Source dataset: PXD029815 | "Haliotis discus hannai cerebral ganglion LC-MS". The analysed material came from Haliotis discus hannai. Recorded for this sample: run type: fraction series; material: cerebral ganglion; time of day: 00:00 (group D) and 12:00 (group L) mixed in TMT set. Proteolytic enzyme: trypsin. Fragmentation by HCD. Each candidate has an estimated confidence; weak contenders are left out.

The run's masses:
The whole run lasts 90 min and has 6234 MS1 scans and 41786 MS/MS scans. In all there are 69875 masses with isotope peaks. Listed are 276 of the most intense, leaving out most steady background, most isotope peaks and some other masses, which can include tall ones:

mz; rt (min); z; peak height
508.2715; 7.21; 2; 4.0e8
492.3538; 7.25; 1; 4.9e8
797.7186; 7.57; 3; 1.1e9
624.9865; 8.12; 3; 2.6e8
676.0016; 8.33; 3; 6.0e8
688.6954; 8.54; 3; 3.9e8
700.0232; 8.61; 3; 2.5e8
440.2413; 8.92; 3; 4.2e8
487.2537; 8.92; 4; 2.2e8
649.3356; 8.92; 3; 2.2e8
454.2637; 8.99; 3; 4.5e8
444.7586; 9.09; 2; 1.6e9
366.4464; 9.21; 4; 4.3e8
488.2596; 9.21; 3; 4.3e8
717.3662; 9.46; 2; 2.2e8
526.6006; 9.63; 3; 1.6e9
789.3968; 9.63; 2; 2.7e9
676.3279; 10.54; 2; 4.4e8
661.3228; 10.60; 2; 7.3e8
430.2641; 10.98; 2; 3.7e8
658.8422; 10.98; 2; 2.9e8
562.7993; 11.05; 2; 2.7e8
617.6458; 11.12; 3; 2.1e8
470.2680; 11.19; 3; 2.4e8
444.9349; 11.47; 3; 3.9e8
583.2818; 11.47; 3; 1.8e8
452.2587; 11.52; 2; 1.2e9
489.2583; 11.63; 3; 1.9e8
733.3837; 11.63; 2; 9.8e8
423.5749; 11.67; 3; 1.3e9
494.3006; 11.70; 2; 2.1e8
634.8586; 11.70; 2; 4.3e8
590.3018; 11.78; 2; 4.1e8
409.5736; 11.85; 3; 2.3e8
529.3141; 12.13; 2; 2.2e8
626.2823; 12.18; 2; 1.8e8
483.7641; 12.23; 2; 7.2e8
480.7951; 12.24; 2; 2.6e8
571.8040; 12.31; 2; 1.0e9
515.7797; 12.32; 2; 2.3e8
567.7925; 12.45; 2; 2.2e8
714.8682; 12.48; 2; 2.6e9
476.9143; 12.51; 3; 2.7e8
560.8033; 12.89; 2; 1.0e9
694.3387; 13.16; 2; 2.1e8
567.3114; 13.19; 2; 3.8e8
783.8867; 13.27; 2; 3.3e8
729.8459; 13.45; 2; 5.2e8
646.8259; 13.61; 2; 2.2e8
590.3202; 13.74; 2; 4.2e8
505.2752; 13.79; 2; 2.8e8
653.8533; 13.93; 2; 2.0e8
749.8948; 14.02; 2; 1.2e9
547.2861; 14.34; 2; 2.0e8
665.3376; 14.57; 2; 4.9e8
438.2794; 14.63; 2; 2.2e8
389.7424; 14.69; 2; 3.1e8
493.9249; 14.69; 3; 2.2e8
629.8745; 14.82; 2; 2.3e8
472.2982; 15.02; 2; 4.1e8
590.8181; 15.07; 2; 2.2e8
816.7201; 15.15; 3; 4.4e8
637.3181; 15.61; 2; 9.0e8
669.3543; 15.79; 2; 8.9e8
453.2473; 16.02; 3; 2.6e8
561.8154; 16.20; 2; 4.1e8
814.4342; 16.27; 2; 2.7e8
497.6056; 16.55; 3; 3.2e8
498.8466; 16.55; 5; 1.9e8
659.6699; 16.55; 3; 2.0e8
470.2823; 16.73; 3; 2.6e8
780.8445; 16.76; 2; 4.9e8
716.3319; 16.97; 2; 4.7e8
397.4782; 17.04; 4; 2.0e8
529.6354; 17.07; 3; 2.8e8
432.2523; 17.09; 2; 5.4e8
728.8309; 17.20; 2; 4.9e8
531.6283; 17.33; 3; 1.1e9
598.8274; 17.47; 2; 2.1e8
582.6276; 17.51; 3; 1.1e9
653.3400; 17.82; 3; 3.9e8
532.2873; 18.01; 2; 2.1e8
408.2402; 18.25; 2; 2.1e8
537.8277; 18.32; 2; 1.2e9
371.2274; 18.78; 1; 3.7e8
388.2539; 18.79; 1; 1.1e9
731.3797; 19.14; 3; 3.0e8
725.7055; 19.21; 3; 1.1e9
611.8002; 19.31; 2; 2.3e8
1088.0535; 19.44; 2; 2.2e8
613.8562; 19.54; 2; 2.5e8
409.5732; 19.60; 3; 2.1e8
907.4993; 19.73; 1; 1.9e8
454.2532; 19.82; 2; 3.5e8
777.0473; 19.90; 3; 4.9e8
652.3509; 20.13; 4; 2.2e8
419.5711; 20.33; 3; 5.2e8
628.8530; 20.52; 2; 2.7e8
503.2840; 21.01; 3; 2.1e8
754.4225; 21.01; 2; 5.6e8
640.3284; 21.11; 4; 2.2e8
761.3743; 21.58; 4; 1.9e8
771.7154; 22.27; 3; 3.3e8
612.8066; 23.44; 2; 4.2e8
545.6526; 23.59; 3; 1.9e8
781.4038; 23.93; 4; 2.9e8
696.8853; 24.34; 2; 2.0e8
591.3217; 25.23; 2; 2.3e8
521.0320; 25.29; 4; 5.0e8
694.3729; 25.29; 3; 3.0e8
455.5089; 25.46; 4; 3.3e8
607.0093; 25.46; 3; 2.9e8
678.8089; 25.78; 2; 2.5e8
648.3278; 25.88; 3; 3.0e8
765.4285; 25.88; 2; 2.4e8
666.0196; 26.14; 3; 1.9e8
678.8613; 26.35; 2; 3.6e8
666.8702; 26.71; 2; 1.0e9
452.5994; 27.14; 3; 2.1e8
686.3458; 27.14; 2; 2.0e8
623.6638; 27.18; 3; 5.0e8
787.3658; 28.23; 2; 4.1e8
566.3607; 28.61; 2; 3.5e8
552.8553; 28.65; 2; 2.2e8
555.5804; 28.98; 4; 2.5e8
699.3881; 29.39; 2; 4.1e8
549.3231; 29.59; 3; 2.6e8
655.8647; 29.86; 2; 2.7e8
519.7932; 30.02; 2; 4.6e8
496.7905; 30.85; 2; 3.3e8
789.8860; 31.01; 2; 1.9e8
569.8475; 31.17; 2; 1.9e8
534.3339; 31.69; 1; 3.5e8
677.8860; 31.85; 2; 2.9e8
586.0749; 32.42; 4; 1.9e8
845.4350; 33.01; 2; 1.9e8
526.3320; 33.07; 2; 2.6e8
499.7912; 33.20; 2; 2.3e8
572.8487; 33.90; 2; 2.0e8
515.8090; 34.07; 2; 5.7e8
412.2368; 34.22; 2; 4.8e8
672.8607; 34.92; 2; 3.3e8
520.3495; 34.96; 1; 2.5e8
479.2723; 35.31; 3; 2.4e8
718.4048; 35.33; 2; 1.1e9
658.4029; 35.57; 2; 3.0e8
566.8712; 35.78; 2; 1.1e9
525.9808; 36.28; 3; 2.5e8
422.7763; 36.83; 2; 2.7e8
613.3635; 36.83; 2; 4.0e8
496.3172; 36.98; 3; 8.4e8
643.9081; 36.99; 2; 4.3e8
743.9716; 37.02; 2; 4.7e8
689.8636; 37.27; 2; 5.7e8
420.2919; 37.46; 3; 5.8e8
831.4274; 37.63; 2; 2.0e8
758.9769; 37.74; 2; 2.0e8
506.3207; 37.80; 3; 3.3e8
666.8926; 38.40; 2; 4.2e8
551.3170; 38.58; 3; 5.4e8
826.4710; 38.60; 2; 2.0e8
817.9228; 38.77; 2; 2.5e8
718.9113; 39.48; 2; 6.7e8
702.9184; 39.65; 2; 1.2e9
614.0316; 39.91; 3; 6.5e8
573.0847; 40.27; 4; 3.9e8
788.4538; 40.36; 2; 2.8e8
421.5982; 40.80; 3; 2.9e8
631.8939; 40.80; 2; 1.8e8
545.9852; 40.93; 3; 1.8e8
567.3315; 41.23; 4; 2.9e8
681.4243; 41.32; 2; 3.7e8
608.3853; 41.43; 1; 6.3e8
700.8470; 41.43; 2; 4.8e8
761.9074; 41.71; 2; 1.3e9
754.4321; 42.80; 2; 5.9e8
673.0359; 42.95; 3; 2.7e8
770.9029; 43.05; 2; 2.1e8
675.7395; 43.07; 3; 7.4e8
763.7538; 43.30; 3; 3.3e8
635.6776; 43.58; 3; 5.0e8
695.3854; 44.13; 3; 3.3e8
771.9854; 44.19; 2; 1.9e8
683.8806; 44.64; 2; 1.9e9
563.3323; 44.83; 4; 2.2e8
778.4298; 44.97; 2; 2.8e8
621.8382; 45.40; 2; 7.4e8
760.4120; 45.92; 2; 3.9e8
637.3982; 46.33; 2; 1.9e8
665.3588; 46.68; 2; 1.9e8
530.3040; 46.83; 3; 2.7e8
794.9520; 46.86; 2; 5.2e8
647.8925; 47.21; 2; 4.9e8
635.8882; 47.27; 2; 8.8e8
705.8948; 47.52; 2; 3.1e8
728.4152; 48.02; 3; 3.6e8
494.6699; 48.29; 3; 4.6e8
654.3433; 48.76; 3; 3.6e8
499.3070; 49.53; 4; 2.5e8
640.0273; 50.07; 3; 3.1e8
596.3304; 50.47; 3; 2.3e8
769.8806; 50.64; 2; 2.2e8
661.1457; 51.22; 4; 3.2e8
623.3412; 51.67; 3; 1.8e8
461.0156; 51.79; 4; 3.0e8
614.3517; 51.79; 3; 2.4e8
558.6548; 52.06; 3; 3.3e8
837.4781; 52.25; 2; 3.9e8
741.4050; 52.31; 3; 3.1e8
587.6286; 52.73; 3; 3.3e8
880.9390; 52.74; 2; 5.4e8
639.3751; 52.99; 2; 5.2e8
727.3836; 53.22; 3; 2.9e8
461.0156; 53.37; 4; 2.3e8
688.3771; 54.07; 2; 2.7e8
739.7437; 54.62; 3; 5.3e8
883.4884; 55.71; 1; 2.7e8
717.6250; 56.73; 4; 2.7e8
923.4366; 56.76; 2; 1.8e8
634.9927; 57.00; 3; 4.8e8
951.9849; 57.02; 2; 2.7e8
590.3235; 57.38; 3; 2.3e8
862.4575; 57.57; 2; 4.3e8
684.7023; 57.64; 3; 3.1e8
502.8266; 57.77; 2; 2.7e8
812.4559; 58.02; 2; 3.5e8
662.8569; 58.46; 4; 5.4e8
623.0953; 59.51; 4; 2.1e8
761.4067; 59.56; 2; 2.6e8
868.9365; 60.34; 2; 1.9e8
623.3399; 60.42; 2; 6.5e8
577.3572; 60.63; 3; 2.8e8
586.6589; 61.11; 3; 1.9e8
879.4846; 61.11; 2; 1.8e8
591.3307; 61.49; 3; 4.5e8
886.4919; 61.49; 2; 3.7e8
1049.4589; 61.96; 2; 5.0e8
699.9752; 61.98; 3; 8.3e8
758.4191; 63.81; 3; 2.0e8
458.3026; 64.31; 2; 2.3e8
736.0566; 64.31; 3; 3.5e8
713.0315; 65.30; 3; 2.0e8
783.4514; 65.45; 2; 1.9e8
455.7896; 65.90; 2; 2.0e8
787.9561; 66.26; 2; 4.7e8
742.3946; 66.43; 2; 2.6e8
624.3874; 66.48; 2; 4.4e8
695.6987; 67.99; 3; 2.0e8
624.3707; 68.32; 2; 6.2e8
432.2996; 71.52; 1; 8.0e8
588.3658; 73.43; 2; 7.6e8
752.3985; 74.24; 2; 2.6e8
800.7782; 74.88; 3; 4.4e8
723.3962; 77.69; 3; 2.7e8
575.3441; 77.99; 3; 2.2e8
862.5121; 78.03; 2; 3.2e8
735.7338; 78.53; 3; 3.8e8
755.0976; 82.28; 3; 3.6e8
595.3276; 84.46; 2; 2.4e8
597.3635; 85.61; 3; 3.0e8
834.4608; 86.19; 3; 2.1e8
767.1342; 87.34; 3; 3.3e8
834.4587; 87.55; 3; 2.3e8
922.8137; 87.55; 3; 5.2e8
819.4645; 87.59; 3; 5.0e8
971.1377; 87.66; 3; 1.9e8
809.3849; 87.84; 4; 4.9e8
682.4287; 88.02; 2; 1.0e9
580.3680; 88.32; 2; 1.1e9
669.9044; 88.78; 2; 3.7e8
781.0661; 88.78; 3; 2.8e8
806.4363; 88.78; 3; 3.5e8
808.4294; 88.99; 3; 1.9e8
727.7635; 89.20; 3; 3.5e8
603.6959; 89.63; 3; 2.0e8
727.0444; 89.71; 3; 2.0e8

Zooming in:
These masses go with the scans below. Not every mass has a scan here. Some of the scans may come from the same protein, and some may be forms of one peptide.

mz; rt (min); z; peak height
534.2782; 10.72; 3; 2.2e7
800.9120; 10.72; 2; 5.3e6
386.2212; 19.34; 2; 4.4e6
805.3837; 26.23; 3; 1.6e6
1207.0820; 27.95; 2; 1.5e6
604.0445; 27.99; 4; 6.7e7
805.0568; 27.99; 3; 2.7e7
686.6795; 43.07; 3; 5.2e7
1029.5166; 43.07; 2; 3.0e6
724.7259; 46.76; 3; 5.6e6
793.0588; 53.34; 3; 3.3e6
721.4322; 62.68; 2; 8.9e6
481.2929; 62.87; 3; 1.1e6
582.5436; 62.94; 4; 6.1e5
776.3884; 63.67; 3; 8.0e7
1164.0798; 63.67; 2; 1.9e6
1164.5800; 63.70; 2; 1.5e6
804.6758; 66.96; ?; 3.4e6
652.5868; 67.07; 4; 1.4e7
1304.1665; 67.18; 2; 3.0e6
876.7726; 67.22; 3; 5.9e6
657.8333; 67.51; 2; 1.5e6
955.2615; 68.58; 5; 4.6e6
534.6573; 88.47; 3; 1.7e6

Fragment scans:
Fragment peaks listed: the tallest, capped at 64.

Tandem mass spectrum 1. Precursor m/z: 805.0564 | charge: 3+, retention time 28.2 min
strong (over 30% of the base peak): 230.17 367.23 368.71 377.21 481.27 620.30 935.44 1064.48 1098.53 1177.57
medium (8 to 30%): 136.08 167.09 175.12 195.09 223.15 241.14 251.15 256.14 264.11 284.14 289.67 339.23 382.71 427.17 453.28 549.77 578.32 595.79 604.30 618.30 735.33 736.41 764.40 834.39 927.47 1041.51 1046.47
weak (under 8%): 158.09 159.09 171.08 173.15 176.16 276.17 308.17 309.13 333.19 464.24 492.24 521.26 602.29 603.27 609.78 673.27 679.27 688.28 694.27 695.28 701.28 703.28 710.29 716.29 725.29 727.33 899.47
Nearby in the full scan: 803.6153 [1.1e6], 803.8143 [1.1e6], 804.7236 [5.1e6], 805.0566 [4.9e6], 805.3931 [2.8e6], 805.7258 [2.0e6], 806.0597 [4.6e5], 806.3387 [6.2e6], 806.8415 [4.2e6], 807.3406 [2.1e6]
Ion assignments:
| m/z | ion |
|---|---|
| 136.08 | imm Y |
| 158.09 | y1-NH3 |
| 159.09 | imm W |
| 167.09 | internal GH-CO |
| 175.12 | y1 |
| 195.09 | internal GH |
| 223.15 | internal HI-CO |
| 230.17 | tag ion |
| 241.14 | b2^2 |
| 251.15 | internal HI |
| 256.14 | internal PW-CO |
| 276.17 | y2 |
| 284.14 | internal PW |
| 289.67 | b3^2 |
| 308.17 | internal GHI |
| 309.13 | internal NGH |
| 339.23 | a1 |
| 367.23 | b1 |
| 377.21 | y3 |
| 382.71 | b4^2 |
| 453.28 | a2 |
| 464.24 | b5^2 |
| 481.27 | b2 |
| 492.24 | y4 |
| 521.26 | b6^2 |
| 549.77 | b7^2 |
| 578.32 | b3 |
| 602.29 | y5-H2O |
| 603.27 | y5-NH3 |
| 609.78 | b8-NH3^2 |
| 618.30 | b8^2 |
| 620.30 | y5 |
| 735.33 | y6 |
| 736.41 | a4 |
| 764.40 | b4 |
| 834.39 | y7 |
| 899.47 | a5 |
| 927.47 | b5 |
| 935.44 | y8 |
| 1041.51 | b6 |
| 1046.47 | y9-H2O |
| 1064.48 | y9 |
| 1098.53 | b7 |
| 1177.57 | y10 |
Putative peptide: (+229.16)-HNPWYNGHIETVDQDTTR with an M+1 precursor (near certain)

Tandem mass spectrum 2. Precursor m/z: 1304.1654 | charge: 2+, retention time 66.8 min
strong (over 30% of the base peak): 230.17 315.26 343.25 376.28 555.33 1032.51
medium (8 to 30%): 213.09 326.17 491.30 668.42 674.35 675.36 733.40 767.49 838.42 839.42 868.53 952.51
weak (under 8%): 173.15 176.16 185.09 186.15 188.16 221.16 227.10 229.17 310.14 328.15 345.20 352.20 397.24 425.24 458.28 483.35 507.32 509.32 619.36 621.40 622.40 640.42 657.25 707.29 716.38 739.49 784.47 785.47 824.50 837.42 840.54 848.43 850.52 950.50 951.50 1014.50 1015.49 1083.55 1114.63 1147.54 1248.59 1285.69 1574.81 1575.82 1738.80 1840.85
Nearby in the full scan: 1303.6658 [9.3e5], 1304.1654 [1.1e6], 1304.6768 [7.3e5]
Ion assignments:
| m/z | ion |
|---|---|
| 185.09 | internal PS |
| 213.09 | internal PD |
| 227.10 | internal PE |
| 230.17 | tag ion |
| 310.14 | internal TPE-H2O |
| 315.26 | a1 |
| 326.17 | internal PDL |
| 328.15 | internal TPE |
| 343.25 | b1 |
| 376.28 | y1 |
| 425.24 | internal PDLV |
| 491.30 | y2 |
| 555.33 | b3 |
| 619.36 | y3 |
| 640.42 | a4 |
| 657.25 | internal PSDNQD |
| 668.42 | b4 |
| 707.29 | internal PETYTD |
| 716.38 | y4-NH3 |
| 733.40 | y4 |
| 739.49 | a5 |
| 767.49 | b5 |
| 840.54 | a6 |
| 848.43 | y5 |
| 850.52 | b6-H2O |
| 868.53 | b6 |
| 1014.50 | y7-H2O |
| 1015.49 | y7-NH3 |
| 1032.51 | y7 |
| 1147.54 | y8 |
| 1248.59 | y9 |
| 1574.81 | b12 |
| 1575.82 | b12 isotope |
| 1738.80 | y13 |
Putative peptide: (+229.16)-LPDLVTPETYTDPSDNQDK(+229.16) with an M+1 precursor (near certain)

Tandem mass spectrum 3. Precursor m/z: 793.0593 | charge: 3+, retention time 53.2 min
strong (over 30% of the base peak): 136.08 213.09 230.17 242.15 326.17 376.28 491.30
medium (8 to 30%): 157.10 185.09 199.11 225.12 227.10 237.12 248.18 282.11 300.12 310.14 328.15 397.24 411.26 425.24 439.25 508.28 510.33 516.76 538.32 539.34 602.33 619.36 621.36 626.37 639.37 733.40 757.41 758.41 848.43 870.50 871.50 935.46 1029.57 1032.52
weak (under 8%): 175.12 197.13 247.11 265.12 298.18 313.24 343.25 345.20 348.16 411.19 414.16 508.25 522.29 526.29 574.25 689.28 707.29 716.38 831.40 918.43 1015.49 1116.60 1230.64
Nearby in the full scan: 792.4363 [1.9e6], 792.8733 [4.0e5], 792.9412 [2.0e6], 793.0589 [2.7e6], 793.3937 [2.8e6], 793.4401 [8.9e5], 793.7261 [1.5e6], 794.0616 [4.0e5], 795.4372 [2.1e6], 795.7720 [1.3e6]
Ion assignments:
| m/z | ion |
|---|---|
| 136.08 | imm Y |
| 157.10 | internal PS-CO |
| 185.09 | internal PS |
| 199.11 | internal TP |
| 213.09 | internal PD |
| 227.10 | internal PE |
| 230.17 | tag ion |
| 237.12 | internal TY-CO |
| 247.11 | internal TY-H2O |
| 265.12 | internal TY |
| 282.11 | internal DPS-H2O |
| 298.18 | a3 |
| 300.12 | internal DPS |
| 310.14 | internal TPE-H2O |
| 326.17 | b3 |
| 328.15 | internal TPE |
| 376.28 | y1 |
| 411.26 | a4 |
| 414.16 | internal PSDN |
| 425.24 | internal PDLV |
| 439.25 | b4 |
| 491.30 | y2 |
| 508.25 | y7-NH3^2 |
| 510.33 | a5 |
| 516.76 | y7^2 |
| 526.29 | internal PDLVT |
| 538.32 | b5 |
| 602.33 | y3-NH3 |
| 619.36 | y3 |
| 621.36 | b6-H2O |
| 639.37 | b6 |
| 707.29 | internal PETYTD |
| 716.38 | y4-NH3 |
| 733.40 | y4 |
| 831.40 | y5-NH3 |
| 848.43 | y5 |
| 918.43 | y6-NH3 |
| 935.46 | y6 |
| 1015.49 | y7-NH3 |
| 1032.52 | y7 |
Putative peptide: LPDLVTPETYTDPSDNQDK(+229.16) (near certain)

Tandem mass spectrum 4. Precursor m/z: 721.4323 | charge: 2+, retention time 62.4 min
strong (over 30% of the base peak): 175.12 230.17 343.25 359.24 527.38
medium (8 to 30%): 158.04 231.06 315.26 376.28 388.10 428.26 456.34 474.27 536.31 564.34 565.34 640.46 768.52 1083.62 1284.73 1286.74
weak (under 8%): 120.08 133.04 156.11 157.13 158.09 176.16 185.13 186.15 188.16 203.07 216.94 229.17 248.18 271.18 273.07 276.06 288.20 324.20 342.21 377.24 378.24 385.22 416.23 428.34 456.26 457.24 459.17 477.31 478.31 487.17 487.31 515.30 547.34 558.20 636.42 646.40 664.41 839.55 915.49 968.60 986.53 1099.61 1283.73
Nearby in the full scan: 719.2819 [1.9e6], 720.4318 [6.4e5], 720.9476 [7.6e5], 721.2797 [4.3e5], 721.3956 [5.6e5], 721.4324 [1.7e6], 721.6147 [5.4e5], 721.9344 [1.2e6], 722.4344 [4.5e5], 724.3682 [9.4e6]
Ion assignments:
| m/z | ion |
|---|---|
| 157.13 | internal LA-CO |
| 158.09 | y1-NH3 |
| 175.12 | y1 |
| 185.13 | internal LA |
| 230.17 | tag ion |
| 271.18 | y2-NH3 |
| 288.20 | y2 |
| 315.26 | a1 |
| 342.21 | y3-NH3 |
| 343.25 | b1 |
| 359.24 | y3 |
| 428.34 | a2 |
| 456.26 | y4-H2O |
| 456.34 | b2 |
| 457.24 | y4-NH3 |
| 474.27 | y4 |
| 527.38 | b3 |
| 640.46 | b4 |
| 768.52 | b5 |
| 839.55 | b6 |
| 915.49 | y8 |
| 968.60 | b7 |
| 986.53 | y9 |
| 1083.62 | b8 |
| 1099.61 | y10 |
Putative peptide: (+229.16)-LLALQAEN(+0.98)ALR (near certain)

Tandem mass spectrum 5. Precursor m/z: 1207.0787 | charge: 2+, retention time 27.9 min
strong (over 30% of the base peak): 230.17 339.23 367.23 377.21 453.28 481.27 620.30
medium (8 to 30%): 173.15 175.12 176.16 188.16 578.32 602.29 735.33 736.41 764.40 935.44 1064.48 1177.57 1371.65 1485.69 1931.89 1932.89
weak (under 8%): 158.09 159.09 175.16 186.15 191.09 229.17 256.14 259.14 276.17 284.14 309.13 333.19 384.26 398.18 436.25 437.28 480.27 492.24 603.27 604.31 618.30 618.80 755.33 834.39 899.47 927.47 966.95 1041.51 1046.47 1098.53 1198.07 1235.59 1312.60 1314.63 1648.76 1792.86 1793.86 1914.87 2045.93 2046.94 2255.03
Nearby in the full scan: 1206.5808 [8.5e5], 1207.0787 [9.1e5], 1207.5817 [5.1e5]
Ion assignments:
| m/z | ion |
|---|---|
| 158.09 | y1-NH3 |
| 159.09 | imm W |
| 175.12 | y1 |
| 230.17 | tag ion |
| 256.14 | internal PW-CO |
| 259.14 | y2-NH3 |
| 276.17 | y2 |
| 284.14 | internal PW |
| 309.13 | internal NGH |
| 339.23 | a1 |
| 367.23 | b1 |
| 377.21 | y3 |
| 398.18 | internal NPW |
| 453.28 | a2 |
| 481.27 | b2 |
| 492.24 | y4 |
| 578.32 | b3 |
| 602.29 | y5-H2O |
| 603.27 | y5-NH3 |
| 620.30 | y5 |
| 735.33 | y6 |
| 736.41 | a4 |
| 755.33 | internal PWYNGH |
| 764.40 | b4 |
| 834.39 | y7 |
| 899.47 | a5 |
| 927.47 | b5 |
| 935.44 | y8 |
| 1041.51 | b6 |
| 1046.47 | y9-H2O |
| 1064.48 | y9 |
| 1098.53 | b7 |
| 1177.57 | y10 |
| 1198.07 | p-NH3^2 |
| 1235.59 | b8 |
| 1314.63 | y11 |
| 1371.65 | y12 |
| 1485.69 | y13 |
| 1648.76 | y14 |
| 1792.86 | b13 |
| 1793.86 | b13 isotope |
| 1914.87 | y16-NH3 |
| 1931.89 | y16 |
| 1932.89 | y16 isotope |
| 2045.93 | y17 |
| 2046.94 | y17 isotope |
Putative peptide: (+229.16)-HNPWYNGHIETVDQDTTR with an M+1 precursor (near certain)

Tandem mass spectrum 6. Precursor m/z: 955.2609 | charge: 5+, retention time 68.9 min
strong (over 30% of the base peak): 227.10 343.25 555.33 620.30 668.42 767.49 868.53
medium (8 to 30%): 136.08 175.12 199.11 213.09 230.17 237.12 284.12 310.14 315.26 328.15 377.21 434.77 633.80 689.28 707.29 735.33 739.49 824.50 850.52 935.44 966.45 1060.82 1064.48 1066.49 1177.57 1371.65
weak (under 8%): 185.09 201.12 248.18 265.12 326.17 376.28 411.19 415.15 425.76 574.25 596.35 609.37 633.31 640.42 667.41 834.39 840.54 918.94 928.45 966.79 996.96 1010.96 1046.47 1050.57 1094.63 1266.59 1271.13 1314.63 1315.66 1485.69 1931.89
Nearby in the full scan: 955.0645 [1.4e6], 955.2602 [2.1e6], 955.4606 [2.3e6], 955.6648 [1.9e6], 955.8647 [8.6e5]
Ion assignments:
| m/z | ion |
|---|---|
| 136.08 | imm Y |
| 175.12 | y1 |
| 185.09 | internal PS |
| 199.11 | internal TP |
| 201.12 | internal VT |
| 213.09 | internal PD |
| 227.10 | internal PE |
| 230.17 | tag ion |
| 237.12 | internal TY-CO |
| 265.12 | internal TY |
| 310.14 | internal TPE-H2O |
| 315.26 | a1 |
| 326.17 | internal PDL |
| 328.15 | internal TPE |
| 343.25 | b1 |
| 377.21 | y3 |
| 415.15 | internal DPSD |
| 555.33 | b3 |
| 620.30 | y5 |
| 640.42 | a4 |
| 668.42 | b4 |
| 707.29 | internal PETYTD |
| 735.33 | y6 |
| 739.49 | a5 |
| 767.49 | b5 |
| 834.39 | y7 |
| 840.54 | a6 |
| 850.52 | b6-H2O |
| 868.53 | b6 |
| 935.44 | y8 |
| 966.45 | y16^2 |
| 966.79 | y22^3 |
| 1046.47 | y9-H2O |
| 1064.48 | y9 |
| 1066.49 | y25^3 |
| 1094.63 | b8 |
| 1177.57 | y10 |
| 1271.13 | y19^2 |
| 1314.63 | y11 |
| 1371.65 | y12 |
| 1485.69 | y13 |
| 1931.89 | y16 |
Putative peptide: (+229.16)-LPDLVTPETYTDPSDNQDK(+229.16)HN(+0.98)PWYNGHIETVDQDTTR with an M+1 precursor (toss-up) / (+229.16)-LPDLVTPETYTDPSDN(+0.98)QDK(+229.16)HNPWYNGHIETVDQDTTR with an M+1 precursor (long shot) / (+229.16)-LPDLVTPETYTDPSDNQ(+0.98)DK(+229.16)HNPWYNGHIETVDQDTTR with an M+1 precursor (long shot) / (+229.16)-LPDLVTPETYTDPSDNQDK(+229.16)HNPWYNGHIETVDQDTTR with an M+2 precursor (long shot)

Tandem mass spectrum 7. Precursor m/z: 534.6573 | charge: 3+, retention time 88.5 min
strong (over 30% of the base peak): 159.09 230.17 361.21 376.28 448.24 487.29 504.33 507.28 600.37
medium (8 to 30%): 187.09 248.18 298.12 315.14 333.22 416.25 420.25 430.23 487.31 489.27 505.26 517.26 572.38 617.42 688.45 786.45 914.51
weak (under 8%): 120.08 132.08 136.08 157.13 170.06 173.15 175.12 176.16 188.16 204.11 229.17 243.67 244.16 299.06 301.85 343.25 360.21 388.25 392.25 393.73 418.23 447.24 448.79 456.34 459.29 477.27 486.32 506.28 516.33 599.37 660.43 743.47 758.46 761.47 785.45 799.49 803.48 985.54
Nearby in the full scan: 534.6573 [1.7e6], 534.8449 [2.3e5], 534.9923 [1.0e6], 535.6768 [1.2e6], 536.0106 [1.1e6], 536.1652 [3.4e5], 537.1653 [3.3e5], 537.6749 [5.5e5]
Ion assignments:
| m/z | ion |
|---|---|
| 159.09 | imm W |
| 230.17 | tag ion |
| 244.16 | y2-NH3^2 |
| 315.14 | internal WQ |
| 376.28 | y1 |
| 388.25 | a1 |
| 416.25 | b1 |
| 459.29 | a2 |
| 486.32 | y2-H2O |
| 487.29 | b2 |
| 487.31 | y2-NH3 |
| 504.33 | y2 |
| 572.38 | a3 |
| 600.37 | b3 |
| 617.42 | y3 |
| 688.45 | y4 |
| 758.46 | a4 |
| 786.45 | b4 |
| 799.49 | y5-NH3 |
| 914.51 | b5 |
| 985.54 | b6 |
Putative peptide: (+229.16)-WAIWQALQK(+229.16) (near certain)

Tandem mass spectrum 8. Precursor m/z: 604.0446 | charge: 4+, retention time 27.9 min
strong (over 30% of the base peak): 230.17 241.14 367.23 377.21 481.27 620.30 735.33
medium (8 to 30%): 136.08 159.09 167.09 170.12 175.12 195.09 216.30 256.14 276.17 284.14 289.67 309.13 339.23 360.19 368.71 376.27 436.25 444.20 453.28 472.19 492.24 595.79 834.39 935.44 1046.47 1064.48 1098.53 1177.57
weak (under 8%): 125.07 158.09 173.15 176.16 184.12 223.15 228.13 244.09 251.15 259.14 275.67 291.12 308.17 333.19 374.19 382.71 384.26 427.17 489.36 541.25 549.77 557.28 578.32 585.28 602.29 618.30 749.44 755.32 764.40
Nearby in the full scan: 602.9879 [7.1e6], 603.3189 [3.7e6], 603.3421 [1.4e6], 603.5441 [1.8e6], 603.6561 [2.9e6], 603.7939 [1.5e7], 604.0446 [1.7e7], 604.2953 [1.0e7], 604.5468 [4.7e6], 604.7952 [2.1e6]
Ion assignments:
| m/z | ion |
|---|---|
| 136.08 | imm Y |
| 158.09 | y1-NH3 |
| 159.09 | imm W |
| 167.09 | internal GH-CO |
| 175.12 | y1 |
| 184.12 | b1^2 |
| 195.09 | internal GH |
| 223.15 | internal HI-CO |
| 230.17 | tag ion |
| 241.14 | b2^2 |
| 244.09 | internal DQ |
| 251.15 | internal HI |
| 256.14 | internal PW-CO |
| 259.14 | y2-NH3 |
| 276.17 | y2 |
| 284.14 | internal PW |
| 289.67 | b3^2 |
| 308.17 | internal GHI |
| 309.13 | internal NGH |
| 339.23 | a1 |
| 367.23 | b1 |
| 374.19 | b4-NH3^2 |
| 377.21 | y3 |
| 382.71 | b4^2 |
| 453.28 | a2 |
| 472.19 | internal YNGH |
| 481.27 | b2 |
| 492.24 | y4 |
| 541.25 | b7-NH3^2 |
| 549.77 | b7^2 |
| 578.32 | b3 |
| 602.29 | y5-H2O |
| 618.30 | b8^2 |
| 620.30 | y5 |
| 735.33 | y6 |
| 755.32 | internal PWYNGH |
| 764.40 | b4 |
| 834.39 | y7 |
| 935.44 | y8 |
| 1046.47 | y9-H2O |
| 1064.48 | y9 |
| 1098.53 | b7 |
| 1177.57 | y10 |
Putative peptide: (+229.16)-HNPWYNGHIETVDQDTTR with an M+1 precursor (near certain)

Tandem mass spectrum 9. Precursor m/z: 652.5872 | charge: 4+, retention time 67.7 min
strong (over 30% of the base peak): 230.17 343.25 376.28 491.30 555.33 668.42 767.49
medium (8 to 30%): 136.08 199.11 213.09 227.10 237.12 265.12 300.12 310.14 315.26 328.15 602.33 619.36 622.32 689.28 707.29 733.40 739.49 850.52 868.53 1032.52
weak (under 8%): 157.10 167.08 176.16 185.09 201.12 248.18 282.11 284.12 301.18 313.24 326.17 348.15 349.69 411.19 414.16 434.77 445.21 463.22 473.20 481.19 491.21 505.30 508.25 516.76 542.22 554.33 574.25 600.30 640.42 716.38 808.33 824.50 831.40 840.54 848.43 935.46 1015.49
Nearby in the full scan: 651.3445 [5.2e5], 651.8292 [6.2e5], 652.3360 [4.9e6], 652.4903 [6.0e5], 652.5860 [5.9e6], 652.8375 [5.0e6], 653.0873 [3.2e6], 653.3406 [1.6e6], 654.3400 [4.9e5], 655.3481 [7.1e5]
Ion assignments:
| m/z | ion |
|---|---|
| 136.08 | imm Y |
| 157.10 | internal PS-CO |
| 167.08 | internal PS-H2O |
| 185.09 | internal PS |
| 199.11 | internal TP |
| 201.12 | internal VT |
| 213.09 | internal PD |
| 227.10 | internal PE |
| 230.17 | tag ion |
| 237.12 | internal TY-CO |
| 265.12 | internal TY |
| 282.11 | internal DPS-H2O |
| 300.12 | internal DPS |
| 301.18 | y3-H2O^2 |
| 310.14 | internal TPE-H2O |
| 315.26 | a1 |
| 326.17 | internal PDL |
| 328.15 | internal TPE |
| 343.25 | b1 |
| 376.28 | y1 |
| 414.16 | internal PSDN |
| 481.19 | internal TYTD |
| 491.21 | internal PETY |
| 491.30 | y2 |
| 508.25 | y7-NH3^2 |
| 516.76 | y7^2 |
| 542.22 | internal PSDNQ |
| 555.33 | b3 |
| 602.33 | y3-NH3 |
| 619.36 | y3 |
| 640.42 | a4 |
| 668.42 | b4 |
| 707.29 | internal PETYTD |
| 716.38 | y4-NH3 |
| 733.40 | y4 |
| 739.49 | a5 |
| 767.49 | b5 |
| 831.40 | y5-NH3 |
| 840.54 | a6 |
| 848.43 | y5 |
| 850.52 | b6-H2O |
| 868.53 | b6 |
| 935.46 | y6 |
| 1015.49 | y7-NH3 |
| 1032.52 | y7 |
Putative peptide: (+229.16)-LPDLVTPETYTDPSDNQDK(+229.16) with an M+1 precursor (near certain)

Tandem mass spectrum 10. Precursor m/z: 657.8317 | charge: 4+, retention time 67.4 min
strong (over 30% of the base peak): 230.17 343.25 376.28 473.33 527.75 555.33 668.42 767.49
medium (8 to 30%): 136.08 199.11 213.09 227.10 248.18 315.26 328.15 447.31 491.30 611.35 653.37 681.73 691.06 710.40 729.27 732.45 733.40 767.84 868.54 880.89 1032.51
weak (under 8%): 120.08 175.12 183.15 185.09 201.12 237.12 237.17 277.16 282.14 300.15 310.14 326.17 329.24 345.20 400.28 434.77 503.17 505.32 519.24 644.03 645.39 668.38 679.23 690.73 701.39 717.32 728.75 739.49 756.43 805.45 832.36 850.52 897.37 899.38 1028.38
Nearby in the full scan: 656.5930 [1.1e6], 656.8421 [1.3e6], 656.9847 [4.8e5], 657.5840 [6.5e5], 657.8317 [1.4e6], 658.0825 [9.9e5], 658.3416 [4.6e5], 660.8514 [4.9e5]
Relative to scan 3, this peptide measures about 251.14 Da heavier. Shared peaks include scan 3's y1, y2, y4 and y7.
Ion assignments:
| m/z | ion |
|---|---|
| 136.08 | imm Y |
| 185.09 | internal PS |
| 199.11 | internal TP |
| 201.12 | internal VT |
| 213.09 | internal PD |
| 227.10 | internal PE |
| 230.17 | tag ion |
| 310.14 | internal TPE-H2O |
| 315.26 | a1 |
| 326.17 | internal PDL |
| 328.15 | internal TPE |
| 343.25 | b1 |
| 376.28 | y1 |
| 491.30 | y2 |
| 503.17 | internal TYTD(+21.98) |
| 555.33 | b3 |
| 668.42 | b4 |
| 717.32 | y10^2 |
| 729.27 | internal PETYTD(+21.98) |
| 733.40 | y4 |
| 739.49 | a5 |
| 767.49 | b5 |
| 767.84 | y11^2 |
| 832.36 | y12^2 |
| 850.52 | b6-H2O |
| 868.54 | b6 |
| 880.89 | y13^2 |
| 1032.51 | y7 |
Putative peptide: (+229.16)-LPDLVTPETYTDPSDNQDK(+229.16), carrying a sodium ion in place of a proton (+21.982 Da) at an undetermined site (very likely)

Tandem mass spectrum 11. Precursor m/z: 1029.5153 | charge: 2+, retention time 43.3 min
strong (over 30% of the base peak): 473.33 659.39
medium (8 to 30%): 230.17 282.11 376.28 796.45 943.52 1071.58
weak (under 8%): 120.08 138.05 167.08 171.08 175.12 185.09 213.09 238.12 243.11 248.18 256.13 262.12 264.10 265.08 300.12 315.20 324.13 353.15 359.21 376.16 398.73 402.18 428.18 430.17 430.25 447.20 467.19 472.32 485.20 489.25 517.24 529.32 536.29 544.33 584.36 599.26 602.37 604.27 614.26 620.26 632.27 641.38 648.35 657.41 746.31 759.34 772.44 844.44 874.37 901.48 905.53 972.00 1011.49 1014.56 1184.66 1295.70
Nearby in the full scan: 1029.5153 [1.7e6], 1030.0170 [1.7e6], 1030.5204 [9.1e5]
Ion assignments:
| m/z | ion |
|---|---|
| 120.08 | imm F |
| 185.09 | a2 |
| 213.09 | b2 |
| 230.17 | tag ion |
| 238.12 | internal PSA-H2O |
| 243.11 | internal NQ |
| 256.13 | internal PSA |
| 262.12 | internal FN |
| 282.11 | b3-H2O |
| 300.12 | b3 |
| 324.13 | internal HGE |
| 353.15 | b4-H2O |
| 376.16 | internal GGFN |
| 376.28 | y1 |
| 428.18 | b5 |
| 447.20 | internal GFNQ |
| 467.19 | b6-H2O |
| 473.33 | y2 |
| 485.20 | b6 |
| 517.24 | internal PSAGGF |
| 584.36 | y3-H2O |
| 602.37 | y3 |
| 604.27 | a7 |
| 614.26 | b7-H2O |
| 632.27 | b7 |
| 641.38 | y4-H2O |
| 648.35 | y10-NH3^2 |
| 659.39 | y4 |
| 746.31 | b8 |
| 796.45 | y5 |
| 844.44 | y14^2 |
| 874.37 | b9 |
| 943.52 | y6 |
| 972.00 | y17^2 |
| 1014.56 | y7 |
| 1071.58 | y8 |
| 1184.66 | y9 |
| 1295.70 | y10-NH3 |
Putative peptide: DPSAGGFNQLGAFHGEPK(+229.16) (near certain)

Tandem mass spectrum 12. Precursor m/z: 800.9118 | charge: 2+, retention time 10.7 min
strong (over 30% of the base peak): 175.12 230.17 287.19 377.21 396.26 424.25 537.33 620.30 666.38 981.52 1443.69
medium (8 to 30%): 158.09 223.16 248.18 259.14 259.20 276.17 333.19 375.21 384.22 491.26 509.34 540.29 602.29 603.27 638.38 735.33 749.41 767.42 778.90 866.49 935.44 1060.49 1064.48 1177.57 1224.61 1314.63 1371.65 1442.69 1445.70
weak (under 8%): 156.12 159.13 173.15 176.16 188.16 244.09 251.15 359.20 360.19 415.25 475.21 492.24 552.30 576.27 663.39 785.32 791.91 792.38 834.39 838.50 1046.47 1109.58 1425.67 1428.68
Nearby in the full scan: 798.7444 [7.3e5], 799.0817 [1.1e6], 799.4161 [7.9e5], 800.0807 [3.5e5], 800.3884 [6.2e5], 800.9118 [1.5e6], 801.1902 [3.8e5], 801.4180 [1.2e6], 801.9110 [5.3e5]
Ion assignments:
| m/z | ion |
|---|---|
| 158.09 | y1-NH3 |
| 175.12 | y1 |
| 223.16 | internal HI-CO |
| 230.17 | tag ion |
| 244.09 | internal DQ |
| 251.15 | internal HI |
| 259.14 | y2-NH3 |
| 259.20 | a1 |
| 276.17 | y2 |
| 287.19 | b1 |
| 359.20 | y3-H2O |
| 360.19 | y3-NH3 |
| 377.21 | y3 |
| 396.26 | a2 |
| 424.25 | b2 |
| 475.21 | y4-NH3 |
| 491.26 | b7^2 |
| 492.24 | y4 |
| 509.34 | a3 |
| 537.33 | b3 |
| 602.29 | y5-H2O |
| 603.27 | y5-NH3 |
| 620.30 | y5 |
| 638.38 | a4 |
| 666.38 | b4 |
| 735.33 | y6 |
| 749.41 | b5-H2O |
| 767.42 | b5 |
| 791.91 | p-H2O^2 |
| 834.39 | y7 |
| 838.50 | a6 |
| 866.49 | b6 |
| 935.44 | y8 |
| 981.52 | b7 |
| 1046.47 | y9-H2O |
| 1064.48 | y9 |
| 1109.58 | b8 |
| 1177.57 | y10 |
| 1224.61 | b9 |
| 1314.63 | y11 |
Putative peptide: (+229.16)-GHIETVDQDTTR (near certain)

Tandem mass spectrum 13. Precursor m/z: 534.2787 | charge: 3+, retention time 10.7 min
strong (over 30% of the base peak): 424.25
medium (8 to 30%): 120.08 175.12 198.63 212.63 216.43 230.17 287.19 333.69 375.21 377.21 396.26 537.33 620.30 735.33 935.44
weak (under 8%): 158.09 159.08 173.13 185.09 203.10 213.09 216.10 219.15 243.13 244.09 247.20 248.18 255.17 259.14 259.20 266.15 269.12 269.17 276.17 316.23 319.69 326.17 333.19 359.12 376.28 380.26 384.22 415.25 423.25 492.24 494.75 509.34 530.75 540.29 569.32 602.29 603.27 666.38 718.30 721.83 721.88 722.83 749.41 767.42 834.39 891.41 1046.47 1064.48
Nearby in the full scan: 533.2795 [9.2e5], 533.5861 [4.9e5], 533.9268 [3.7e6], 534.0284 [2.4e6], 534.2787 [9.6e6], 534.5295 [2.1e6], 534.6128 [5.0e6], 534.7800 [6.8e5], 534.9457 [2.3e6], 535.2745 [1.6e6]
Same neutral mass as scan 12, at another charge and at about the same time. Shared peaks include that scan's y2, y3, y4, y5, y6, y7, y8 and y9.
Ion assignments:
| m/z | ion |
|---|---|
| 158.09 | y1-NH3 |
| 175.12 | y1 |
| 185.09 | internal TT-H2O |
| 203.10 | internal TT |
| 212.63 | b2^2 |
| 216.10 | internal DQ-CO |
| 230.17 | tag ion |
| 243.13 | internal IE |
| 244.09 | internal DQ |
| 259.14 | y2-NH3 |
| 259.20 | a1 |
| 269.17 | b3^2 |
| 276.17 | y2 |
| 287.19 | b1 |
| 333.69 | b4^2 |
| 359.12 | internal DQD |
| 375.21 | b5-H2O^2 |
| 377.21 | y3 |
| 384.22 | b5^2 |
| 396.26 | a2 |
| 424.25 | b2 |
| 492.24 | y4 |
| 509.34 | a3 |
| 537.33 | b3 |
| 602.29 | y5-H2O |
| 603.27 | y5-NH3 |
| 620.30 | y5 |
| 666.38 | b4 |
| 718.30 | y6-NH3 |
| 735.33 | y6 |
| 749.41 | b5-H2O |
| 767.42 | b5 |
| 834.39 | y7 |
| 935.44 | y8 |
| 1046.47 | y9-H2O |
| 1064.48 | y9 |
Putative peptide: (+229.16)-GHIETVDQDTTR (near certain)

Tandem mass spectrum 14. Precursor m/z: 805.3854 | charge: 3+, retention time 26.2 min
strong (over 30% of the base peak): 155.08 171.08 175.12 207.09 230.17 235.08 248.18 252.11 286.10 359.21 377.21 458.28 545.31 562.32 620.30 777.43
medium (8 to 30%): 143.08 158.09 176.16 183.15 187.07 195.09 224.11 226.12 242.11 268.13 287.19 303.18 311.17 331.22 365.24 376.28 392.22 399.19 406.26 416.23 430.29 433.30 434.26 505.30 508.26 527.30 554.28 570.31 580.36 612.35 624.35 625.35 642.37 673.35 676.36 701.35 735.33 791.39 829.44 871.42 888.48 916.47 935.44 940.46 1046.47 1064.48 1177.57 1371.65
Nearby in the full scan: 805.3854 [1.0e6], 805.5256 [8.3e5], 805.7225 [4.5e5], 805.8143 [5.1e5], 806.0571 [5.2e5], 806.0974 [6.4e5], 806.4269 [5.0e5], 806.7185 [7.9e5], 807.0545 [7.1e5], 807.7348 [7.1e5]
Ion assignments:
| m/z | ion |
|---|---|
| 158.09 | y1-NH3 |
| 175.12 | y1 |
| 230.17 | tag ion |
| 377.21 | y3 |
| 620.30 | y5 |
| 735.33 | y6 |
| 935.44 | y8 |
| 1046.47 | y9-H2O |
| 1064.48 | y9 |
| 1177.57 | y10 |
| 1371.65 | y12 |
Putative peptide: (+229.16)-HNPWYN(+0.98)GHIETVDQDTTR with an M+1 precursor (likely) / (+229.16)-HN(+0.98)PWYNGHIETVDQDTTR with an M+1 precursor (long shot)

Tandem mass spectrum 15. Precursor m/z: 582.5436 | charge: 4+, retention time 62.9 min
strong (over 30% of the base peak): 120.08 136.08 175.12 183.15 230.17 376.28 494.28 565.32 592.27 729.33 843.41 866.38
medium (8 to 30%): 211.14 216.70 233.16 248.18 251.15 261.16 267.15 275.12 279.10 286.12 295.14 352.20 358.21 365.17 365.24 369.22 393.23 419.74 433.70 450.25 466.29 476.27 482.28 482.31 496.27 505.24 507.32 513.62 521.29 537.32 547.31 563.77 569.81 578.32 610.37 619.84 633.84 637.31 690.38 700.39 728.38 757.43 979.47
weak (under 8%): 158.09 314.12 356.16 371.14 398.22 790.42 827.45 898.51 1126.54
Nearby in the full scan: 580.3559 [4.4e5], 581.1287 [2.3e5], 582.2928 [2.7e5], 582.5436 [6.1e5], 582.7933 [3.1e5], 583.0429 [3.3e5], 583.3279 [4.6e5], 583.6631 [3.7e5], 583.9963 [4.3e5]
Ion assignments:
| m/z | ion |
|---|---|
| 120.08 | imm F |
| 136.08 | imm Y |
| 158.09 | y1-NH3 |
| 175.12 | y1 |
| 183.15 | internal PI-CO |
| 211.14 | internal PI |
| 230.17 | tag ion |
| 233.16 | internal IF-CO |
| 251.15 | internal LH |
| 261.16 | internal IF |
| 267.15 | internal FF-CO |
| 275.12 | internal HH |
| 279.10 | internal YD |
| 295.14 | internal FF |
| 356.16 | y6-H2O^2 |
| 358.21 | internal PIF |
| 365.17 | y6^2 |
| 365.24 | a1 |
| 393.23 | b1 |
| 398.22 | internal FLH |
| 433.70 | y7^2 |
| 466.29 | a2 |
| 476.27 | b2-H2O |
| 494.28 | b2 |
| 505.24 | y4 |
| 537.32 | a3 |
| 547.31 | b3-H2O |
| 563.77 | y9^2 |
| 565.32 | b3 |
| 592.27 | y5 |
| 637.31 | y10^2 |
| 700.39 | a4 |
| 728.38 | b4 |
| 729.33 | y6 |
| 843.41 | b5 |
| 866.38 | y7 |
| 979.47 | y8 |
| 1126.54 | y9 |
Putative peptide: (+229.16)-YTAYDPIFFLHHSNTDR with an M+1 precursor (near certain)

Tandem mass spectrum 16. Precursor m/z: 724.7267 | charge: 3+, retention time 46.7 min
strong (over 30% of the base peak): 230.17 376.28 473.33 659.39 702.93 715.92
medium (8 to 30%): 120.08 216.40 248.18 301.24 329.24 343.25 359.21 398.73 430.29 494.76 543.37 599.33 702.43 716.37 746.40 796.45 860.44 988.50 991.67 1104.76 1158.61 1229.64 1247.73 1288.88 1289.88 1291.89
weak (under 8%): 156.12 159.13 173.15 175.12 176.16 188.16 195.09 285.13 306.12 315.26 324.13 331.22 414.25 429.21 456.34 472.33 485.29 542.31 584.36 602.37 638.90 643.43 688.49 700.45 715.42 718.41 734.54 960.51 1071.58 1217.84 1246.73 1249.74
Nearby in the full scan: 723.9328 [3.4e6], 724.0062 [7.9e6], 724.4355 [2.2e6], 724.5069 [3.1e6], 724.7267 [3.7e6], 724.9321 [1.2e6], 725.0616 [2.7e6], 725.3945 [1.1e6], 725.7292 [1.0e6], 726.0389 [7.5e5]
Relative to scan 11, this peptide measures about 114.14 Da heavier. Shared peaks include that scan's y1, y2, y3, y4, y5 and y8. Moved by the same mass: scan 11's b3 to 414.25 (b2 here), b5 to 542.31 (b4 here), b6 to 599.33 (b5 here), b7 to 746.40 (b6 here), b8 to 860.44 (b7 here).
Ion assignments:
| m/z | ion |
|---|---|
| 120.08 | imm F |
| 230.17 | tag ion |
| 306.12 | internal HGE-H2O |
| 324.13 | internal HGE |
| 376.28 | y1 |
| 398.73 | y5^2 |
| 414.25 | b2 |
| 473.33 | y2 |
| 485.29 | b3 |
| 542.31 | b4 |
| 584.36 | y3-H2O |
| 599.33 | b5 |
| 602.37 | y3 |
| 659.39 | y4 |
| 718.41 | a6 |
| 746.40 | b6 |
| 796.45 | y5 |
| 860.44 | b7 |
| 960.51 | a8 |
| 988.50 | b8 |
| 1071.58 | y8 |
| 1158.61 | b10 |
| 1229.64 | b11 |
Putative peptide: (+229.16)-PSAGGFNQLGAFHGEPK(+229.16) (near certain)

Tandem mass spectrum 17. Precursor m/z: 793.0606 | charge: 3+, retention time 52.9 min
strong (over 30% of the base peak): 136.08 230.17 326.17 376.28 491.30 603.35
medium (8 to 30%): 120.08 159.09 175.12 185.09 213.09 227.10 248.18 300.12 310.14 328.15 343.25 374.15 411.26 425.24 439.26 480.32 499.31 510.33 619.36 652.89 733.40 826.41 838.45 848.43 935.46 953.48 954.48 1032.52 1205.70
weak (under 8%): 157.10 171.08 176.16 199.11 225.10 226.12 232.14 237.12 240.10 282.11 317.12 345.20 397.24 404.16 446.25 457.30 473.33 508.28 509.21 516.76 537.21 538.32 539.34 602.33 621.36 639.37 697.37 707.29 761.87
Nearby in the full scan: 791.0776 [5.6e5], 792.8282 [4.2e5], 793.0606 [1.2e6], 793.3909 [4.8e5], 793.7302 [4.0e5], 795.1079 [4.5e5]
Same precursor as scan 3 and at about the same time. Shared peaks include scan 3's y1, y2, y3, y4, y5, y6, y7 and y7^2.
Ion assignments:
| m/z | ion |
|---|---|
| 136.08 | imm Y |
| 230.17 | tag ion |
| 282.11 | internal DPS-H2O |
| 300.12 | internal DPS |
| 310.14 | internal TPE-H2O |
| 326.17 | b3 |
| 328.15 | internal TPE |
| 376.28 | y1 |
| 411.26 | a4 |
| 425.24 | internal PDLV |
| 439.26 | b4 |
| 491.30 | y2 |
| 510.33 | a5 |
| 516.76 | y7^2 |
| 538.32 | b5 |
| 602.33 | y3-NH3 |
| 619.36 | y3 |
| 621.36 | b6-H2O |
| 639.37 | b6 |
| 707.29 | internal PETYTD |
| 733.40 | y4 |
| 848.43 | y5 |
| 935.46 | y6 |
| 1032.52 | y7 |
Putative peptide: LPDLVTPETYTDPSDNQDK(+229.16) (near certain)

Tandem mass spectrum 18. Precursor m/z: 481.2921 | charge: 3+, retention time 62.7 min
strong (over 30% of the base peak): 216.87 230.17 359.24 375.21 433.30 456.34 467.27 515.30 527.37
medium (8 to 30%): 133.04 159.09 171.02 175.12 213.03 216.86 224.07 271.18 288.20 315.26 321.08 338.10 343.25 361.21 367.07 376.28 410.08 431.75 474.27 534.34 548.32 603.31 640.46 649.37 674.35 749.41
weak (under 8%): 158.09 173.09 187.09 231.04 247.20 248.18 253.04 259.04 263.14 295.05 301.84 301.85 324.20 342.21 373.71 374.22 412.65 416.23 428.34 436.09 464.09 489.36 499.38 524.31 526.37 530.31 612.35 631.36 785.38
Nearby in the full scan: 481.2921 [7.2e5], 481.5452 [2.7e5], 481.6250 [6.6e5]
The same neutral mass as scan 4, in a different charge state and at about the same time. Shared peaks include scan 4's b1, b2, b3, b4, y1, y2, y3 and y4.
Ion assignments:
| m/z | ion |
|---|---|
| 158.09 | y1-NH3 |
| 175.12 | y1 |
| 230.17 | tag ion |
| 271.18 | y2-NH3 |
| 288.20 | y2 |
| 315.26 | a1 |
| 342.21 | y3-NH3 |
| 343.25 | b1 |
| 359.24 | y3 |
| 428.34 | a2 |
| 456.34 | b2 |
| 474.27 | y4 |
| 499.38 | a3 |
| 527.37 | b3 |
| 603.31 | y5 |
| 640.46 | b4 |
| 674.35 | y6 |
| 785.38 | y7-NH3 |
Putative peptide: (+229.16)-LLALQAEN(+0.98)ALR (near certain)

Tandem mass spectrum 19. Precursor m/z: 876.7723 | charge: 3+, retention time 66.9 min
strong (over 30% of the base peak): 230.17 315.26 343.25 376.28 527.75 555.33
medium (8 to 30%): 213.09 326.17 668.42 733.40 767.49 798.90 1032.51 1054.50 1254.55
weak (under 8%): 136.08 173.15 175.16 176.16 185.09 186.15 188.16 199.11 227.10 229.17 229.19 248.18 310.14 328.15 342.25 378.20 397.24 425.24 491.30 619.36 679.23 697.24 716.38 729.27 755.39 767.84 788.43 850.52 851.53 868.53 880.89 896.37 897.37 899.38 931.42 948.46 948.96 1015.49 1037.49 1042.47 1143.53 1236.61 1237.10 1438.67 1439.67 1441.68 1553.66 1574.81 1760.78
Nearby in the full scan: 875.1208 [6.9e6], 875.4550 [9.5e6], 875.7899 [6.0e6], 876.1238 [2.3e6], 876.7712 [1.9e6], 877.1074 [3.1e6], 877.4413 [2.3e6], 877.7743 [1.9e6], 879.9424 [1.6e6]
The same neutral mass and time as scan 10, whose b4, b5, b6, y2, y4, y7, y11^2 and y13^2 recur. So it is probably the same peptide, though this scan can't settle it alone.
Ion assignments: -
Putative peptide: unassigned

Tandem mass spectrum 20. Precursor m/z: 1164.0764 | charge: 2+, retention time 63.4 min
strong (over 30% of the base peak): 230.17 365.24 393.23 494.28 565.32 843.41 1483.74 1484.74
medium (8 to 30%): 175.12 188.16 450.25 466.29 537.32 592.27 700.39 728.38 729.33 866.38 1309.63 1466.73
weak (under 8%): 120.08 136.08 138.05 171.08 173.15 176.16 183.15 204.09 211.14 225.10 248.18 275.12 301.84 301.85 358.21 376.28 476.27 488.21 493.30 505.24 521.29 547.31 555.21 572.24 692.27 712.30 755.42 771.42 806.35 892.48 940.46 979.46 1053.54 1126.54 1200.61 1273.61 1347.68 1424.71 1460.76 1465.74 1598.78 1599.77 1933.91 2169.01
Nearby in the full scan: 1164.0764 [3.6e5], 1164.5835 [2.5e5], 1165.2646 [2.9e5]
Ion assignments:
| m/z | ion |
|---|---|
| 120.08 | imm F |
| 136.08 | imm Y |
| 175.12 | y1 |
| 183.15 | internal PI-CO |
| 211.14 | internal PI |
| 225.10 | internal HS |
| 230.17 | tag ion |
| 275.12 | internal HH |
| 358.21 | internal PIF |
| 365.24 | a1 |
| 393.23 | b1 |
| 466.29 | a2 |
| 476.27 | b2-H2O |
| 488.21 | y4-NH3 |
| 494.28 | b2 |
| 505.24 | y4 |
| 537.32 | a3 |
| 547.31 | b3-H2O |
| 565.32 | b3 |
| 592.27 | y5 |
| 700.39 | a4 |
| 712.30 | y6-NH3 |
| 728.38 | b4 |
| 729.33 | y6 |
| 755.42 | internal PIFFLH |
| 843.41 | b5 |
| 866.38 | y7 |
| 940.46 | b6 |
| 979.46 | y8 |
| 1053.54 | b7 |
| 1126.54 | y9 |
| 1200.61 | b8 |
| 1273.61 | y10 |
| 1347.68 | b9 |
| 1460.76 | b10 |
| 1465.74 | y12-H2O |
| 1466.73 | y12-NH3 |
| 1483.74 | y12 |
| 1484.74 | y12 isotope |
| 1598.78 | y13 |
| 1599.77 | y13 isotope |
| 1933.91 | y16 |
Putative peptide: (+229.16)-YTAYDPIFFLHHSNTDR with an M+1 precursor (near certain)

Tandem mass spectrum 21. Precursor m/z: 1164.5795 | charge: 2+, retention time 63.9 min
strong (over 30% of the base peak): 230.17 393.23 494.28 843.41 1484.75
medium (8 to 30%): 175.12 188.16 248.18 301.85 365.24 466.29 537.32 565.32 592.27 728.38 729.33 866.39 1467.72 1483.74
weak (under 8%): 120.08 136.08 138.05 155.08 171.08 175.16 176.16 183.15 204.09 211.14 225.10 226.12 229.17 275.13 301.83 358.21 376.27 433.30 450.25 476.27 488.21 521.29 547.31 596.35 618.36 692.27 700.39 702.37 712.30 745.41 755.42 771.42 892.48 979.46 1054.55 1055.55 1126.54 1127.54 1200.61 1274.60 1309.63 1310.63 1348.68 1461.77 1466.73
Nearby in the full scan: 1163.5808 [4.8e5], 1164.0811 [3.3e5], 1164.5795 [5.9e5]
Ion assignments:
| m/z | ion |
|---|---|
| 120.08 | imm F |
| 136.08 | imm Y |
| 175.12 | y1 |
| 183.15 | internal PI-CO |
| 211.14 | internal PI |
| 225.10 | internal HS |
| 230.17 | tag ion |
| 275.13 | internal HH |
| 358.21 | internal PIF |
| 365.24 | a1 |
| 393.23 | b1 |
| 466.29 | a2 |
| 476.27 | b2-H2O |
| 488.21 | y4-NH3 |
| 494.28 | b2 |
| 537.32 | a3 |
| 547.31 | b3-H2O |
| 565.32 | b3 |
| 592.27 | y5 |
| 618.36 | internal PIFFL |
| 700.39 | a4 |
| 712.30 | y6-NH3 |
| 728.38 | b4 |
| 729.33 | y6 |
| 755.42 | internal PIFFLH |
| 843.41 | b5 |
| 866.39 | y7 |
| 979.46 | y8 |
| 1126.54 | y9 |
| 1127.54 | y9 isotope |
| 1200.61 | b8 |
| 1483.74 | y12 |
| 1484.75 | y12 isotope |
Putative peptide: (+229.16)-YTAYDPIFFLHHSNTDR with an M+2 precursor (near certain)

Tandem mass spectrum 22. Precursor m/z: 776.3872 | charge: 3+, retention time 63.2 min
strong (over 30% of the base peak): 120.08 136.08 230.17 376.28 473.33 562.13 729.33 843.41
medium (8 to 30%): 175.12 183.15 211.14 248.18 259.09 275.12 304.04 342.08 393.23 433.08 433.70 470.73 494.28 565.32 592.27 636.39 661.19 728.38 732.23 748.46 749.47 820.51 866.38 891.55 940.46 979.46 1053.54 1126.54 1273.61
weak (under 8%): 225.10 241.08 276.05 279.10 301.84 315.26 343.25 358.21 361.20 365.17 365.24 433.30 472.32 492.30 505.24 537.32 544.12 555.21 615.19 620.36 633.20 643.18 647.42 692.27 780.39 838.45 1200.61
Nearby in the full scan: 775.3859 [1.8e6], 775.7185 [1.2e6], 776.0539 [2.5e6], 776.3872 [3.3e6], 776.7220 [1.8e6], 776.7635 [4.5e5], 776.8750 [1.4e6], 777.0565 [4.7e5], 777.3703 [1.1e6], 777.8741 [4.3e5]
Ion assignments:
| m/z | ion |
|---|---|
| 120.08 | imm F |
| 136.08 | imm Y |
| 175.12 | y1 |
| 183.15 | internal PI-CO |
| 211.14 | internal PI |
| 225.10 | internal HS |
| 230.17 | tag ion |
| 275.12 | internal HH |
| 279.10 | internal YD |
| 358.21 | internal PIF |
| 365.17 | y6^2 |
| 365.24 | a1 |
| 393.23 | b1 |
| 433.70 | y7^2 |
| 494.28 | b2 |
| 505.24 | y4 |
| 537.32 | a3 |
| 565.32 | b3 |
| 592.27 | y5 |
| 728.38 | b4 |
| 729.33 | y6 |
| 843.41 | b5 |
| 866.38 | y7 |
| 940.46 | b6 |
| 979.46 | y8 |
| 1053.54 | b7 |
| 1126.54 | y9 |
| 1200.61 | b8 |
| 1273.61 | y10 |
Putative peptide: (+229.16)-YTAYDPIFFLHHSNTDR with an M+1 precursor (near certain)

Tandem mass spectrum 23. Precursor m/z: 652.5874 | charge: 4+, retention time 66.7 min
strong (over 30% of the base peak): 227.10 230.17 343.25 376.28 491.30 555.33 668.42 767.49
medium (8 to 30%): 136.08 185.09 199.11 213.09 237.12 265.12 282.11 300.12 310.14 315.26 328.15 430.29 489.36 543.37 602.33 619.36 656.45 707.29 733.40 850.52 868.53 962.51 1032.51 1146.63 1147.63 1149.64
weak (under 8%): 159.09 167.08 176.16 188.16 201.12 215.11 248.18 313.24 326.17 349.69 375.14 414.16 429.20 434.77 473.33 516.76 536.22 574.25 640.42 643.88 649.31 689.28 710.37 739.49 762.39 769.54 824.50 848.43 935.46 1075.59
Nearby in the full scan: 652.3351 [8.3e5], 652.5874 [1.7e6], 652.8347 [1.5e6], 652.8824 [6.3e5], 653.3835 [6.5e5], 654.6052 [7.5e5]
Ion assignments:
| m/z | ion |
|---|---|
| 136.08 | imm Y |
| 167.08 | internal PS-H2O |
| 185.09 | internal PS |
| 199.11 | internal TP |
| 201.12 | internal VT |
| 213.09 | internal PD |
| 227.10 | internal PE |
| 230.17 | tag ion |
| 237.12 | internal TY-CO |
| 265.12 | internal TY |
| 282.11 | internal DPS-H2O |
| 300.12 | internal DPS |
| 310.14 | internal TPE-H2O |
| 315.26 | a1 |
| 326.17 | internal PDL |
| 328.15 | internal TPE |
| 343.25 | b1 |
| 376.28 | y1 |
| 414.16 | internal PSDN |
| 429.20 | internal TPET |
| 491.30 | y2 |
| 516.76 | y7^2 |
| 555.33 | b3 |
| 602.33 | y3-NH3 |
| 619.36 | y3 |
| 640.42 | a4 |
| 668.42 | b4 |
| 707.29 | internal PETYTD |
| 733.40 | y4 |
| 739.49 | a5 |
| 767.49 | b5 |
| 848.43 | y5 |
| 850.52 | b6-H2O |
| 868.53 | b6 |
| 935.46 | y6 |
| 1032.51 | y7 |
Putative peptide: (+229.16)-LPDLVTPETYTDPSDNQDK(+229.16) with an M+1 precursor (near certain)

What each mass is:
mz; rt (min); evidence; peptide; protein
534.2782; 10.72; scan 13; (+229.16)-GHIETVDQDTTR; Hemocyanin type 1 (A0A7R6RYX0)
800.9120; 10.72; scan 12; (+229.16)-GHIETVDQDTTR; Hemocyanin type 1 (A0A7R6RYX0)
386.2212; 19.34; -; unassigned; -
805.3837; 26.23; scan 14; (+229.16)-HNPWYN(+0.98)GHIETVDQDTTR with an M+1 precursor (uncertain); Hemocyanin type 1 (A0A7R6RYX0)
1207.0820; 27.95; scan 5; (+229.16)-HNPWYNGHIETVDQDTTR with an M+1 precursor; Hemocyanin type 1 (A0A7R6RYX0)
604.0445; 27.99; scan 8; (+229.16)-HNPWYNGHIETVDQDTTR with an M+1 precursor; Hemocyanin type 1 (A0A7R6RYX0)
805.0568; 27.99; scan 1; (+229.16)-HNPWYNGHIETVDQDTTR with an M+1 precursor; Hemocyanin type 1 (A0A7R6RYX0)
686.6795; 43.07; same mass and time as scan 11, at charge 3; DPSAGGFNQLGAFHGEPK(+229.16); Hemocyanin type 1 (A0A7R6RYX0)
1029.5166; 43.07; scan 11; DPSAGGFNQLGAFHGEPK(+229.16); Hemocyanin type 1 (A0A7R6RYX0)
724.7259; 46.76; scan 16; (+229.16)-PSAGGFNQLGAFHGEPK(+229.16); Hemocyanin type 1 (A0A7R6RYX0)
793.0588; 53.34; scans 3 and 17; LPDLVTPETYTDPSDNQDK(+229.16); Hemocyanin type 1 (A0A7R6RYX0)
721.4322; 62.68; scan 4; (+229.16)-LLALQAEN(+0.98)ALR; Hemocyanin type 1 (A0A7R6RYX0)
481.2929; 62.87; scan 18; (+229.16)-LLALQAEN(+0.98)ALR; Hemocyanin type 1 (A0A7R6RYX0)
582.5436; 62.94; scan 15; (+229.16)-YTAYDPIFFLHHSNTDR with an M+1 precursor; Hemocyanin type 1 (A0A7R6RYX0)
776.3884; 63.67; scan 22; (+229.16)-YTAYDPIFFLHHSNTDR with an M+1 precursor; Hemocyanin type 1 (A0A7R6RYX0)
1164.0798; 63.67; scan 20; (+229.16)-YTAYDPIFFLHHSNTDR with an M+1 precursor; Hemocyanin type 1 (A0A7R6RYX0)
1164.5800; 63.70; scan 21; (+229.16)-YTAYDPIFFLHHSNTDR with an M+2 precursor; Hemocyanin type 1 (A0A7R6RYX0)
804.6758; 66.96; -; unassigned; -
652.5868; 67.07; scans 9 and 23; (+229.16)-LPDLVTPETYTDPSDNQDK(+229.16) with an M+1 precursor; Hemocyanin type 1 (A0A7R6RYX0)
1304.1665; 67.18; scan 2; (+229.16)-LPDLVTPETYTDPSDNQDK(+229.16) with an M+1 precursor; Hemocyanin type 1 (A0A7R6RYX0)
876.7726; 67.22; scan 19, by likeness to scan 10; (+229.16)-LPDLVTPETYTDPSDNQDK(+229.16), carrying a sodium ion in place of a proton (+21.982 Da) at an undetermined site; Hemocyanin type 1 (A0A7R6RYX0)
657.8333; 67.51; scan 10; (+229.16)-LPDLVTPETYTDPSDNQDK(+229.16) with a sodium ion in place of a proton (+21.982 Da) (unlocalised); Hemocyanin type 1 (A0A7R6RYX0)
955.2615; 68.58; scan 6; (+229.16)-LPDLVTPETYTDPSDNQDK(+229.16)HN(+0.98)PWYNGHIETVDQDTTR with an M+1 precursor (uncertain); Hemocyanin type 1 (A0A7R6RYX0)
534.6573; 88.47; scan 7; (+229.16)-WAIWQALQK(+229.16); Hemocyanin type 1 (A0A7R6RYX0)

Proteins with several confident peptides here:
- Scans 1, 2, 3, 4, 5, 6, 7, 8, 9, 10, 11, 12, 13, 14, 15, 16, 17, 18, 20, 21, 22 and 23: 9 peptides of Hemocyanin type 1 (A0A7R6RYX0, Haliotis discus). These scans cover residues 880-897, 924-934, 954-990, 1052-1068 and 1070-1078 of its 3420 residues.